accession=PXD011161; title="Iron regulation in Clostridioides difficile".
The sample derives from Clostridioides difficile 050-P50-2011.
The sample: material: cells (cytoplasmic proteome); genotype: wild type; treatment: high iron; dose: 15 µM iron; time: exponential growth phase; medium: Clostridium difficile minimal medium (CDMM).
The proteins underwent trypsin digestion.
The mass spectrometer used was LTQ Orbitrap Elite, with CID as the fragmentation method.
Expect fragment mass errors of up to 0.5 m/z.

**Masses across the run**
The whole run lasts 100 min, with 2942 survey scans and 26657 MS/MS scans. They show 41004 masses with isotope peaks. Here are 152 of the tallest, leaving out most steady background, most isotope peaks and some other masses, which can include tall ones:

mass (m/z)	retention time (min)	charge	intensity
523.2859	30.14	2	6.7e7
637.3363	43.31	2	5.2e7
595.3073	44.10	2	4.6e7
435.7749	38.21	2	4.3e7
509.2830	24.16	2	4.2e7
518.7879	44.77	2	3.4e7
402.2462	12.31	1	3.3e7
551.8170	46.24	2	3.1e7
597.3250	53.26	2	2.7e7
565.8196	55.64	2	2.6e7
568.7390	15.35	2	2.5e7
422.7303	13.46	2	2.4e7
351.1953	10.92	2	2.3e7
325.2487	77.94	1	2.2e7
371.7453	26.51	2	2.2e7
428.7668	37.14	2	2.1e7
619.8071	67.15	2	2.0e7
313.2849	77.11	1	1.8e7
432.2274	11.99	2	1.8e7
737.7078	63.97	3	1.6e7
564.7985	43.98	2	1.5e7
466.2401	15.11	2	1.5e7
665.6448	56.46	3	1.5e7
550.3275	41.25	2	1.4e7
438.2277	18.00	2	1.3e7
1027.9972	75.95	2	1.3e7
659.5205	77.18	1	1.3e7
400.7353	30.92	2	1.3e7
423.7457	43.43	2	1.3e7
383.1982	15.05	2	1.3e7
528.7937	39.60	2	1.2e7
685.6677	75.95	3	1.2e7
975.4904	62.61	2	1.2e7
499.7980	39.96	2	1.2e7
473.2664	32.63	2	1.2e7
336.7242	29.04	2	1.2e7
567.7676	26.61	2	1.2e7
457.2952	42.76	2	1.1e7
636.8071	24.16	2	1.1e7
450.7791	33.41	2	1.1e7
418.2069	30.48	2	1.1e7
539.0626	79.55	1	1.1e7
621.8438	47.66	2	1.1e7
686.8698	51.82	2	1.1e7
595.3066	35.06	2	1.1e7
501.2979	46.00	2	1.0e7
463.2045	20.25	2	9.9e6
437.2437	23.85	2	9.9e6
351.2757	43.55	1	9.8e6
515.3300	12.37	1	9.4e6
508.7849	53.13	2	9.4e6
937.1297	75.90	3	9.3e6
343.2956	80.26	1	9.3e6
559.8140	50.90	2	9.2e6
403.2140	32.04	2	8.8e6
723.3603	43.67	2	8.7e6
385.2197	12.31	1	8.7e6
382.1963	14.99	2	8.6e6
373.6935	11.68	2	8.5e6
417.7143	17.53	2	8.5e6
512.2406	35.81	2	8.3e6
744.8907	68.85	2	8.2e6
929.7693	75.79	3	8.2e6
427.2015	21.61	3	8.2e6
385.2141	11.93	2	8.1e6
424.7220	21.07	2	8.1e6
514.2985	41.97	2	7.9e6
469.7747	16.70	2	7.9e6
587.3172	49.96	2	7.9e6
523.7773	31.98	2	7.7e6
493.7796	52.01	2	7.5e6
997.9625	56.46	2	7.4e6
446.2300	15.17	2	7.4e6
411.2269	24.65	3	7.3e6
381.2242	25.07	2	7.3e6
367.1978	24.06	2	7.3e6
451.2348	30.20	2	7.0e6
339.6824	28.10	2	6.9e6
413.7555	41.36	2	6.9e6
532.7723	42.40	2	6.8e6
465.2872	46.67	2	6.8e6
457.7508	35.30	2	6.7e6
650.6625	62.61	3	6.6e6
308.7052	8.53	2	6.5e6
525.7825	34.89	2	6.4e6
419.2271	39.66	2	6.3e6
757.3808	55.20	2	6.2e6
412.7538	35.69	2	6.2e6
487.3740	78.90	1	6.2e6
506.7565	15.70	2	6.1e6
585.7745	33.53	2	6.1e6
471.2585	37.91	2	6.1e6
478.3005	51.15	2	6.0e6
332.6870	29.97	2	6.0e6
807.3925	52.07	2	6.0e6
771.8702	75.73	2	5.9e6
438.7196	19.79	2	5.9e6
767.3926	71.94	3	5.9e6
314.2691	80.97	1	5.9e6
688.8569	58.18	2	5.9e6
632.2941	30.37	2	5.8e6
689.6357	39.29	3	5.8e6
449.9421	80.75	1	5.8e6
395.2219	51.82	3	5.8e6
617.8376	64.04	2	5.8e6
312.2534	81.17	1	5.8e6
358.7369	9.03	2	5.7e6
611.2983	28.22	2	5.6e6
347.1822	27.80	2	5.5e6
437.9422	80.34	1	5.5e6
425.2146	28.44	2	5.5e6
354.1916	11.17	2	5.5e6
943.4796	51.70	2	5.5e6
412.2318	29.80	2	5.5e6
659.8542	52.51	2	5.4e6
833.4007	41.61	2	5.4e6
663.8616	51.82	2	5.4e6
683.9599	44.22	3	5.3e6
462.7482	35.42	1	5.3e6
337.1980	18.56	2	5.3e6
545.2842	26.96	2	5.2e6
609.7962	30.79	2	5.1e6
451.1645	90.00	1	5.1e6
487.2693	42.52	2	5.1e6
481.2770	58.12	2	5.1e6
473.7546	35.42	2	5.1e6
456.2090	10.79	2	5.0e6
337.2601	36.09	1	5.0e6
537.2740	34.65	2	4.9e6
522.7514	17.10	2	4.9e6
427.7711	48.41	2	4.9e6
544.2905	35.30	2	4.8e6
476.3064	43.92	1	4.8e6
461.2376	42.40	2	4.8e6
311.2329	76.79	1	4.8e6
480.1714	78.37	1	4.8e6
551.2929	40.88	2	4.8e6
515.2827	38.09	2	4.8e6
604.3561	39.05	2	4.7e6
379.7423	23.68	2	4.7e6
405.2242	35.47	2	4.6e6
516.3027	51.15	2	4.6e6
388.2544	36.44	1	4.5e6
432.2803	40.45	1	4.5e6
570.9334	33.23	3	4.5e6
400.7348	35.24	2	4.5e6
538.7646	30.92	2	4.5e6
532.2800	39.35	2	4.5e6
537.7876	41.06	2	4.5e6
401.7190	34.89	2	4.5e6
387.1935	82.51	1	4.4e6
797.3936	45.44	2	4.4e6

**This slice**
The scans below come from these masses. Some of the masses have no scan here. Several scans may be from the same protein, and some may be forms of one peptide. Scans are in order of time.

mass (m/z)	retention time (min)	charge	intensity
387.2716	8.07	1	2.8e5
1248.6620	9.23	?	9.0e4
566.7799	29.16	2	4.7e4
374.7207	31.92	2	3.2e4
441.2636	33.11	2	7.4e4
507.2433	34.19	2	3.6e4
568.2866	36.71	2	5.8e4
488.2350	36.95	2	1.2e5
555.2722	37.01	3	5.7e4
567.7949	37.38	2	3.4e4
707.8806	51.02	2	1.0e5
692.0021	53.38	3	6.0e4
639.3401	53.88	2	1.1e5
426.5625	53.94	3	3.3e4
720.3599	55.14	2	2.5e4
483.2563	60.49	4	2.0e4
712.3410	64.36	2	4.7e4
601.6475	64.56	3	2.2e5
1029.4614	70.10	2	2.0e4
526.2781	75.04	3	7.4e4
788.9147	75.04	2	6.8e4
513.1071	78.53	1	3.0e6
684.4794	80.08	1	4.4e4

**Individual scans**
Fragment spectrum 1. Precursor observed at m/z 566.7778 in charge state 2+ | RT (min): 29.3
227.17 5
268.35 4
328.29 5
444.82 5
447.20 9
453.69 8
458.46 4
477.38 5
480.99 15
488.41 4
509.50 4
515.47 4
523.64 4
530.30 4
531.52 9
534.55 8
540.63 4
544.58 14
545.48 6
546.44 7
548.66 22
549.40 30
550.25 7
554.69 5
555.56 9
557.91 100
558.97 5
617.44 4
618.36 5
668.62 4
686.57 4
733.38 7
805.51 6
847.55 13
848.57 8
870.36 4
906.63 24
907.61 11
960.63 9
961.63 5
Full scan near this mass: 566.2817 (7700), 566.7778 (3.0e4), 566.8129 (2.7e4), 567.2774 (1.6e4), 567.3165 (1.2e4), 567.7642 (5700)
Proposed peptides:
1. ATLNDEDLNK (very strong)
Fragment annotation:
prec-18(2+) 557.91
y8(2+) 480.99
y7 847.55
y9(2+) 531.52
y8 960.63
y7 isotope 848.57
y6 733.38
y5 618.36
y8 isotope 961.63
b3-18 268.35
b5 515.47

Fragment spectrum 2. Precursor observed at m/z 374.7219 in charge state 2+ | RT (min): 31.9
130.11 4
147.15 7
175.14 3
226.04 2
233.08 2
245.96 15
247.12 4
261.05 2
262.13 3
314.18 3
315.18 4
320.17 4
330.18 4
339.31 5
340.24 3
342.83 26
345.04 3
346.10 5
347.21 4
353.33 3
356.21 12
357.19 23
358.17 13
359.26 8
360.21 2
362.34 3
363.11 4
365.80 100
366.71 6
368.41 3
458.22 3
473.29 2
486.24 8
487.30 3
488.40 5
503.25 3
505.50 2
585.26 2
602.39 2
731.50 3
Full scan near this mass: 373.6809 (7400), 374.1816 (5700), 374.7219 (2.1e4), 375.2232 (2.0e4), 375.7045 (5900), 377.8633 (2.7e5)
Proposed peptides: no confident match

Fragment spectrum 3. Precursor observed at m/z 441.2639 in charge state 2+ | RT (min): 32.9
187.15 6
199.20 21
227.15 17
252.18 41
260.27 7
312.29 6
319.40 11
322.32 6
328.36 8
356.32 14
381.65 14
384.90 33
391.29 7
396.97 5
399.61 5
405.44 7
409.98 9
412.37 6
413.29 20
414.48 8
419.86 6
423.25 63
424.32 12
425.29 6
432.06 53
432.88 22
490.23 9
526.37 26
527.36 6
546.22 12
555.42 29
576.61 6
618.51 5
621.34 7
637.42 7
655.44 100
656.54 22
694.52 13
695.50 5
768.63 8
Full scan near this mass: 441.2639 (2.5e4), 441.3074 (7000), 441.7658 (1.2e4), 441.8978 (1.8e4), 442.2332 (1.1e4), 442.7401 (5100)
Proposed peptides:
1. ILELTHR (very strong)
Fragment annotation:
y5 655.44
prec-18(2+) 432.06
y6(2+) 384.90
y4 526.37
y5 isotope 656.54
a2 199.20
y3 413.29
b2 227.15
b3 356.32
y5-18(2+) 319.40
a3 or y5(2+) 328.36
y6 768.63
y5-18 637.42
y4 isotope 527.36
y2 312.29

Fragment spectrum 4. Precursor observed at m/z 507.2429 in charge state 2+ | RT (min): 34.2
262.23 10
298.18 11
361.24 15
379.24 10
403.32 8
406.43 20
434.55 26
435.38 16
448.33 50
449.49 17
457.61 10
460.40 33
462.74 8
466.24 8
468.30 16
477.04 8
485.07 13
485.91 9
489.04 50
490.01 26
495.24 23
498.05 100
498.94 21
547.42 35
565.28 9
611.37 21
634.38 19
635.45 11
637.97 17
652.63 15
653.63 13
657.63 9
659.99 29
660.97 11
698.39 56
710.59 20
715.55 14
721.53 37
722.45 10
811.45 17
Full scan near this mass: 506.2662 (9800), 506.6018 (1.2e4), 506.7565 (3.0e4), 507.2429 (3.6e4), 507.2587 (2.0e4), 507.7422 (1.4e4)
Proposed peptides:
1. DSLSYSDVK (very strong)
Fragment annotation:
prec-18(2+) 498.05
y6 698.39
y4 448.33
y5 611.37
y7(2+) 406.43
y4 isotope 449.49
y7 811.45
y3 361.24
b3-18 298.18
b4 403.32

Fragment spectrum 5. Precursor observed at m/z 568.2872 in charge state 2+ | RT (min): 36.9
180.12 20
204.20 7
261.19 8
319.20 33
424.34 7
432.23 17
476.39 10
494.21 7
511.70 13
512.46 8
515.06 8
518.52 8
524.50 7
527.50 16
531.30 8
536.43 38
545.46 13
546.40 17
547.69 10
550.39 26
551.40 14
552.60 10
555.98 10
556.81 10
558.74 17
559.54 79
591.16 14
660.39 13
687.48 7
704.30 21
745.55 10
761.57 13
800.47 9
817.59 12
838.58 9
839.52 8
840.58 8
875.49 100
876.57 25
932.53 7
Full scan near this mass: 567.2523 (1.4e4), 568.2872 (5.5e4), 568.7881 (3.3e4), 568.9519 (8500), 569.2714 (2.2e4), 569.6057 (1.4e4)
Proposed peptides:
1. IM[Oxidation]NTDILN[Deamidated]GK (very strong)
Fragment annotation:
y8 875.49
prec-18(2+) 559.54
y3 319.20
y8 isotope 876.57
b6 704.30
y4 432.23
b5 591.16
y6 660.39
y5 545.46
y9(2+) 511.70
y7 761.57
b7 817.59
b4 476.39
b7-17 800.47
b2 261.19
b6-17 687.48
b8 932.53
y2 204.20

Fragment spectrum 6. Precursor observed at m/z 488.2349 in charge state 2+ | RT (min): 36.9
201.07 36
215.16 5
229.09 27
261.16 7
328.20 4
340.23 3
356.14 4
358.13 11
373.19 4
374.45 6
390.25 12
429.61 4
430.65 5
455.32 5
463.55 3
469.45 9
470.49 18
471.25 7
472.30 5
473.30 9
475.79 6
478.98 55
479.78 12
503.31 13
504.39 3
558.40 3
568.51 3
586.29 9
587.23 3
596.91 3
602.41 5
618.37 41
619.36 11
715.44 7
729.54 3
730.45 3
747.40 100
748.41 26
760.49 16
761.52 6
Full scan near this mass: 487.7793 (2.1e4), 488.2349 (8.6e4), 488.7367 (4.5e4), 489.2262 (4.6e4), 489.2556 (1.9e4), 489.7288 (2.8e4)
Proposed peptides:
1. DLEDIENK (very strong)
Fragment annotation:
y6 747.40
prec-18(2+) 478.98
y5 618.37
a2 201.07
b2 229.09
y6 isotope 748.41
y4 503.31
y3 390.25
y5 isotope 619.36
b3 358.13
b5 586.29
b4 473.30
y2 261.16
b6 715.44
b4-18 455.32
y3-17 373.19
b5 isotope 587.23
y4 isotope 504.39
b3-18 340.23

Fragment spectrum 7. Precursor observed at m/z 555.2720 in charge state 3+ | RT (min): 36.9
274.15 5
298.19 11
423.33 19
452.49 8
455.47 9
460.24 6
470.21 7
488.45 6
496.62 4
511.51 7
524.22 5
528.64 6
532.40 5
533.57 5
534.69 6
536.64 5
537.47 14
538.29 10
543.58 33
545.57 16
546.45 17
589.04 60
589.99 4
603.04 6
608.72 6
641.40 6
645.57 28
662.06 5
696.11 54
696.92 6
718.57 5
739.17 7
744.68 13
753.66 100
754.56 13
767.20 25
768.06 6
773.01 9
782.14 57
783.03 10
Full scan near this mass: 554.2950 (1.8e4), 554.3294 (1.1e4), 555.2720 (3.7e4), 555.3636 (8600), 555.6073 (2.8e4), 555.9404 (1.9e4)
Proposed peptides:
1. TGDTISADKDAEALEK (very strong)
Fragment annotation:
y14(2+) 753.66
y11(2+) 589.04
y15(2+) 782.14
y13(2+) 696.11
y12(2+) 645.57
y10(2+) 545.57
y15-18(2+) 773.01
y8(2+) 452.49
b5-18 470.21
y4 460.24
b12(2+) 603.04
b3 274.15

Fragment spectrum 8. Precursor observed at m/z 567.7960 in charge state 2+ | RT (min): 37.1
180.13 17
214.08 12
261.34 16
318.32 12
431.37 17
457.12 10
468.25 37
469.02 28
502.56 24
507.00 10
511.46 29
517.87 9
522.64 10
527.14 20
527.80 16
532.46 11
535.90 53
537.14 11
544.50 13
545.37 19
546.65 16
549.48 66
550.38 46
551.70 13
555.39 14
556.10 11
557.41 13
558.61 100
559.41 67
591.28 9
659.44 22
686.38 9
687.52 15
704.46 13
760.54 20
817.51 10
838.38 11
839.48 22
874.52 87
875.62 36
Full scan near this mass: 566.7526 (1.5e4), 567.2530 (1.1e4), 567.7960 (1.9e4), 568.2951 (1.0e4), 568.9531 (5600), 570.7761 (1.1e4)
Against scan 5, this peptide measures about 0.98 Da lighter. Shared peaks include that scan's b2, b5, b6, b7 and y9(2+).
Proposed peptides:
1. IM[Oxidation]NTDILNGK (very strong)
Fragment annotation:
prec-18(2+) 558.61
y8 874.52
y8 isotope 875.62
y9(2+) 511.46
y6 659.44
y7 760.54
y4 431.37
b2 261.34
y5 544.50
b6 704.46
y3 318.32
b7 817.51
b5 591.28
b6-18 686.38

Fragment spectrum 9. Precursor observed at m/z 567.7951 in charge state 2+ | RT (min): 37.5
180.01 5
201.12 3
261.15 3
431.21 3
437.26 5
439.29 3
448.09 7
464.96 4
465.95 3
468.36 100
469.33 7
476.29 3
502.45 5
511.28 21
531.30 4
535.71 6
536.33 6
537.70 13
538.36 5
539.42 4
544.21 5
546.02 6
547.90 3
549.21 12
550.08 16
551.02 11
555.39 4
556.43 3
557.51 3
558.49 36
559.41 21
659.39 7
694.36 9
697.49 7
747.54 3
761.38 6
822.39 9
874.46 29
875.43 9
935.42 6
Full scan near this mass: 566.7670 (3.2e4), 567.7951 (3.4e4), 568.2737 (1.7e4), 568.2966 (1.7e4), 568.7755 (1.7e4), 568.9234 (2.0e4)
The same precursor as scan 8 and at about the same time. Shared peaks include scan 8's b2, y4, y5, y6, y8 and y9(2+).
Proposed peptides:
1. IM[Oxidation]NTDILNGK (very strong)
Fragment annotation:
prec-18(2+) 558.49
y8 874.46
y9(2+) 511.28
y8 isotope 875.43
y6 659.39
a4 448.09
y5 544.21
b4 476.29
y4 431.21
b2 261.15

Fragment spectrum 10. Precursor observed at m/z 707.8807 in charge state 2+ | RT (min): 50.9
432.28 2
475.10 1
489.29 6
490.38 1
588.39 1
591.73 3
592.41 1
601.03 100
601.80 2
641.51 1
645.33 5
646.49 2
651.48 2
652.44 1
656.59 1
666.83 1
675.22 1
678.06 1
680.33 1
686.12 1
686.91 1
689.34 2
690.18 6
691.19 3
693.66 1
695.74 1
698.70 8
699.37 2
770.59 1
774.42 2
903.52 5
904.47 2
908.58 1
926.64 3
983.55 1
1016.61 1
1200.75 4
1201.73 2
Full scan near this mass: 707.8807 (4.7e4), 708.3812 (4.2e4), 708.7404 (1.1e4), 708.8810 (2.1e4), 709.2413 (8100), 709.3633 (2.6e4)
Proposed peptides:
1. LTPSIEEGVGGLSR (very strong)
Fragment annotation:
y12(2+) 601.03
prec-18(2+) 698.70
y5 489.29
y7 645.33
y9 903.52
y12 1200.75
b9 926.64
y12 isotope 1201.73
y9 isotope 904.47
y8 774.42
y7 isotope 646.49
y4 432.28
y5 isotope 490.38
b10 983.55
y6 588.39

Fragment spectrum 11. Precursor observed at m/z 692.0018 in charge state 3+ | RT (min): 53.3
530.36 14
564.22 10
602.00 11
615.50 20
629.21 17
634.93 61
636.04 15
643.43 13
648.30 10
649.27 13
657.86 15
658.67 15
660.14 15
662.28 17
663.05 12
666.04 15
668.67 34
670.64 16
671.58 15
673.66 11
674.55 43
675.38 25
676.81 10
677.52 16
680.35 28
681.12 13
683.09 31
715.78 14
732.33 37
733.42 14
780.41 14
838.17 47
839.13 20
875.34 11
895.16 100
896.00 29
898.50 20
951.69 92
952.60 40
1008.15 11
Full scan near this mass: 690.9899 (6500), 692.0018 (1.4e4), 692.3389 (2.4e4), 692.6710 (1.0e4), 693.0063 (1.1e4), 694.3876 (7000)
Proposed peptides:
1. ATLNDEDLNKDINEDLNK (very strong)
Fragment annotation:
y15(2+) 895.16
y16(2+) 951.69
y16(3+) 634.93
y14(2+) 838.17
y6 732.33
y17(3+) 668.67
b11(2+) 615.50
y11(2+) 658.67
y13(2+) 780.41
y6 isotope 733.42
y12(2+) 715.78
y10(2+) 602.00

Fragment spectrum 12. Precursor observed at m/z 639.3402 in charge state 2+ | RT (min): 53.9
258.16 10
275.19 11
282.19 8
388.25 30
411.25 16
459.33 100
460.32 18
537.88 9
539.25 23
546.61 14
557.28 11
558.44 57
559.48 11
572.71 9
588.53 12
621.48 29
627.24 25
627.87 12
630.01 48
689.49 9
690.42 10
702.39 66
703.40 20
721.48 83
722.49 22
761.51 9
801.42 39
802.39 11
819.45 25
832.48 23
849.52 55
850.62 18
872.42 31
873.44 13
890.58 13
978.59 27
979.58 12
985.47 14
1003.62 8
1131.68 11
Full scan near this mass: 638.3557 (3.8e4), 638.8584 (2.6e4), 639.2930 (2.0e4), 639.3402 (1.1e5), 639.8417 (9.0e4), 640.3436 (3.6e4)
Proposed peptides:
1. EGLEQYVALQK (very strong)
Fragment annotation:
y4 459.33
y6 721.48
b6-18 702.39
y5 558.44
y7 849.52
prec-18(2+) 630.01
b7-18 801.42
b8-18 872.42
y3 388.25
y8 978.59
b7 819.45
b5-18 539.25
y7-17 832.48
y6 isotope 722.49
b6-18 isotope 703.40
y7 isotope 850.62
y4 isotope 460.32
b4-18 411.25
y9(2+) 546.61
b9-18 985.47
b8 890.58
y8 isotope 979.58
b10 or y10-17 1131.68
b5 557.28
y5 isotope 559.48
y2 275.19
y2-17 258.16
b9 1003.62
b3-18 282.19

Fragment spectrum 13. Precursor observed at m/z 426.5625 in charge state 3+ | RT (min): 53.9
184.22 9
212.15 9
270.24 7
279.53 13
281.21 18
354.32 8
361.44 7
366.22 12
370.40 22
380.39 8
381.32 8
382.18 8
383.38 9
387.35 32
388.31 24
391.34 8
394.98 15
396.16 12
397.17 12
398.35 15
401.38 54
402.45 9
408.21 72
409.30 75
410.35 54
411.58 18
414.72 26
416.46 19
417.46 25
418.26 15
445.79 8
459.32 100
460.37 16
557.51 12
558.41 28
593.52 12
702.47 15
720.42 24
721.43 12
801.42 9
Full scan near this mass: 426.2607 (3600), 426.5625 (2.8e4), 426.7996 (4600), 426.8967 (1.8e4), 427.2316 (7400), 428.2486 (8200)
The same neutral mass as scan 12, at another charge and at about the same time. The peaks in common include scan 12's y3, y4 and y5.
Proposed peptides:
1. EGLEQYVALQK (strong)
Fragment annotation:
y4 459.32
b7-18(2+) 401.38
y5 558.41
b6 720.42
y3 388.31
y4 isotope 460.37
b5(2+) or y5(2+) 279.53
b10-18(2+) 557.51
b7-18 801.42
b8(2+) 445.79
y6(2+) 361.44
b5-18(2+) 270.24

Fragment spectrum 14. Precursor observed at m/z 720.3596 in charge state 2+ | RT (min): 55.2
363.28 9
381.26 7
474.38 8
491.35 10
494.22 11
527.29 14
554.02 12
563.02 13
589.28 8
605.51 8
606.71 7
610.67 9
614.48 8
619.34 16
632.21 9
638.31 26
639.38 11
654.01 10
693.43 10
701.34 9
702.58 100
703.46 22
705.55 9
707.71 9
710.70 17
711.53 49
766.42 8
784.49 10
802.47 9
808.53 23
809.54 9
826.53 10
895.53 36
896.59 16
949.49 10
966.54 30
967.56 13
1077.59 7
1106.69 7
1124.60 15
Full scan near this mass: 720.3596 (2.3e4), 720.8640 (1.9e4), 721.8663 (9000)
Proposed peptides:
1. DSIGTASGLFQTSR (very strong)
Fragment annotation:
prec-18(2+) 711.53
y8 895.53
y9 966.54
y5 638.31
y7 808.53
y12(2+) 619.34
y8 isotope 896.59
y11 1124.60
b6-18 527.29
y9 isotope 967.56
y11(2+) 563.02
y11-18(2+) 554.02
y5 isotope 639.38
b9-18 784.49
b10 949.49
y4 491.35
y3 363.28
b7 632.21
y7 isotope 809.54
b9 802.47
b5 474.38
b7-18 614.48
y11-18 1106.69
b11 1077.59

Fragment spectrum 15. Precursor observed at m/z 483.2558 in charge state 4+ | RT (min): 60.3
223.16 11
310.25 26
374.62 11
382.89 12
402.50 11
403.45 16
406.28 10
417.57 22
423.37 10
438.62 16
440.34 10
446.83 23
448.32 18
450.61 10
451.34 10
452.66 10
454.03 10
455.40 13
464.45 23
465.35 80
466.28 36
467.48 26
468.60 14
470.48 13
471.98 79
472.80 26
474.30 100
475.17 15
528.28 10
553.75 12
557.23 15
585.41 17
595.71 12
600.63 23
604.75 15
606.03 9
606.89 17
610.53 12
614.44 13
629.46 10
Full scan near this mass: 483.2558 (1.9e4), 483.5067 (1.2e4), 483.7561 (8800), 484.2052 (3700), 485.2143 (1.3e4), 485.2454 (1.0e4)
Proposed peptides: unknown

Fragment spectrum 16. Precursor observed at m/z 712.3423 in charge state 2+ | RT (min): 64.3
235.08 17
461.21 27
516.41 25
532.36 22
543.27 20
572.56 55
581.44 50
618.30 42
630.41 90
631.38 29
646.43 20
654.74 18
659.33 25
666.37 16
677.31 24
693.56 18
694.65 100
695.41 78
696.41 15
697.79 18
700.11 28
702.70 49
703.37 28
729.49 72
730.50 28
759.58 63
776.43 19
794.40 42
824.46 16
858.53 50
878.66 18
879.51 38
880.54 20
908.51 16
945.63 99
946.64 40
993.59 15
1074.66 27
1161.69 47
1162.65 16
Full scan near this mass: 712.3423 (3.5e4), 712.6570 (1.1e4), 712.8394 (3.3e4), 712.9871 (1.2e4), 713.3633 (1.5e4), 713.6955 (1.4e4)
Proposed peptides:
1. DFSESEVNDILR (strong)
Fragment annotation:
y8 945.63
y5 630.41
y6 729.49
y10(2+) 581.44
y7 858.53
y10 1161.69
b7 794.40
y8 isotope 946.64
y5 isotope 631.38
y6 isotope 730.50
prec-18(2+) 703.37
b4-18 461.21
y9 1074.66
y4 516.41
b6-18 677.31
b7-18 776.43
a2 235.08
b8 908.51
y10 isotope 1162.65

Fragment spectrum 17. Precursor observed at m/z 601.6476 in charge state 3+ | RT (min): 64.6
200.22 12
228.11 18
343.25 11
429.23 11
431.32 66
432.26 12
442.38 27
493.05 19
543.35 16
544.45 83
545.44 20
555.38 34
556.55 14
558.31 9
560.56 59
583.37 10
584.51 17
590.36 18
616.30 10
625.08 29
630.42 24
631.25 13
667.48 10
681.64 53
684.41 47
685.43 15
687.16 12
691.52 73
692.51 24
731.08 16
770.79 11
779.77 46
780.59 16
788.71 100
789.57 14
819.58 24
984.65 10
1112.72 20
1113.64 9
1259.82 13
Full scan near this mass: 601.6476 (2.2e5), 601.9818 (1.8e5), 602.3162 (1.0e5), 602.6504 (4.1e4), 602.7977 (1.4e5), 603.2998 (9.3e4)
Proposed peptides:
1. [Acetyl]-KIM[Oxidation]ENNIIDEIEKR (very weak)
2. LEWIAASRSKAHDYR (very weak)
The fragments do not clearly separate these candidates.
Fragment annotation (top candidate):
b6 788.71
b3 431.32
b4 560.56
b7-18(2+) 442.38
y9-17 or b9-17 1112.72
b4-17 543.35
y11(2+) 687.16

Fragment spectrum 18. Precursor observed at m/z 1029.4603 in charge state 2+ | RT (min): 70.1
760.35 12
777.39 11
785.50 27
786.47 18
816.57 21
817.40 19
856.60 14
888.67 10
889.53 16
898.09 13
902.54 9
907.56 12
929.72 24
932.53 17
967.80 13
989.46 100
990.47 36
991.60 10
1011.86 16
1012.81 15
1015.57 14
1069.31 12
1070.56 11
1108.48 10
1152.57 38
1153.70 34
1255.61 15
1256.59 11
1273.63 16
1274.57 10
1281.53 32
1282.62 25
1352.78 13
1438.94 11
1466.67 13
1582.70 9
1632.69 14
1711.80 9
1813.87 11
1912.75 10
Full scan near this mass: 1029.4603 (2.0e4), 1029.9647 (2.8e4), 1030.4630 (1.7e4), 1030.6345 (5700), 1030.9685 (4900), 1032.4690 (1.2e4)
Proposed peptides: none found

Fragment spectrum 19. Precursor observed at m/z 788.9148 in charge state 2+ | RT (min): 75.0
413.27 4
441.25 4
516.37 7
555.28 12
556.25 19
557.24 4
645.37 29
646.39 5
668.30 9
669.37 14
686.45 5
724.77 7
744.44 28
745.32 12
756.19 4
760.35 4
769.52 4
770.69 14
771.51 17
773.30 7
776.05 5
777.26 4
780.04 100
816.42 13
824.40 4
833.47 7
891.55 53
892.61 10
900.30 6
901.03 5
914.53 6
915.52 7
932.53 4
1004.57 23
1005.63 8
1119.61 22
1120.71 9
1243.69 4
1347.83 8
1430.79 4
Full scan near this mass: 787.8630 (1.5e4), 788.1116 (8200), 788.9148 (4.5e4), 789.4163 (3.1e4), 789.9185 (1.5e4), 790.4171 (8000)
Proposed peptides:
1. QTDLDLFVEQAGLK (very strong)
Fragment annotation:
prec-18(2+) 780.04
y8 891.55
y6 645.37
y7 744.44
y9 1004.57
y10 1119.61
b5-17 556.25
b6-17 669.37
b7-17 816.42
b5-18 555.28
y7 isotope 745.32
y8 isotope 892.61
y10 isotope 1120.71
b6-18 668.30
y12 1347.83
y9 isotope 1005.63
y5 516.37
b7 833.47
b8-17 915.52
b8-18 914.53
b6 686.45
y6 isotope 646.39
b5-17 isotope 557.24
b8 932.53
b11-17 1243.69
b4-17 441.25

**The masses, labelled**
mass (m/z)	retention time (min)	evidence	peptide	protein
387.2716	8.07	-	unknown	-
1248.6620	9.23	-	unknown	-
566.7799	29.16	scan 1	ATLNDEDLNK	Membrane protein (A0AB74QC27)
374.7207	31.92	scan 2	unknown	-
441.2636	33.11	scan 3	ILELTHR	Membrane protein (A0AAX3H1P0)
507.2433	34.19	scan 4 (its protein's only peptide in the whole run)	DSLSYSDVK	Division initiation protein (A0A6N3A0J0) (rests on one peptide)
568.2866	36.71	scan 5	IM[Oxidation]NTDILN[Deamidated]GK	Membrane protein (A0AB74QC27)
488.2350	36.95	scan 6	DLEDIENK	Membrane protein (A0AB74QC27)
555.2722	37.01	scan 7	TGDTISADKDAEALEK	fusA1
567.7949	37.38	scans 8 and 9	IM[Oxidation]NTDILNGK	Membrane protein (A0AB74QC27)
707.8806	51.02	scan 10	LTPSIEEGVGGLSR	Membrane protein (A0AB74QC27)
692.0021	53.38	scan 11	ATLNDEDLNKDINEDLNK	Membrane protein (A0AB74QC27)
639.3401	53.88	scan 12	EGLEQYVALQK	aspB
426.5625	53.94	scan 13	EGLEQYVALQK	aspB
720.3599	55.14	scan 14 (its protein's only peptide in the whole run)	DSIGTASGLFQTSR	MFS transporter (A0A9P3TW16) (rests on one peptide)
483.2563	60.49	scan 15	unknown	-
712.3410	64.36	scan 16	DFSESEVNDILR	Membrane protein (A0AB74QC27)
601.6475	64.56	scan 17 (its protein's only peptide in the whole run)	[Acetyl]-KIM[Oxidation]ENNIIDEIEKR (only a guess)	Phage protein (Q18AE6), if the peptide is right (rests on one peptide)
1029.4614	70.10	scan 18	unknown	-
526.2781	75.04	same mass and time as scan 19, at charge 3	QTDLDLFVEQAGLK	fliP
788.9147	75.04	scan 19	QTDLDLFVEQAGLK	fliP
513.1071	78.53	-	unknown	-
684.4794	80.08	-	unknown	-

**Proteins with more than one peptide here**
- Scans 1, 5, 6, 8, 9, 10, 11 and 16: 6 peptides of Membrane protein (SAMEA1402399_02257, A0AB74QC27). These scans cover residues 19-30, 120-129, 163-176, 291-308 and 354-361 of its 368 residues.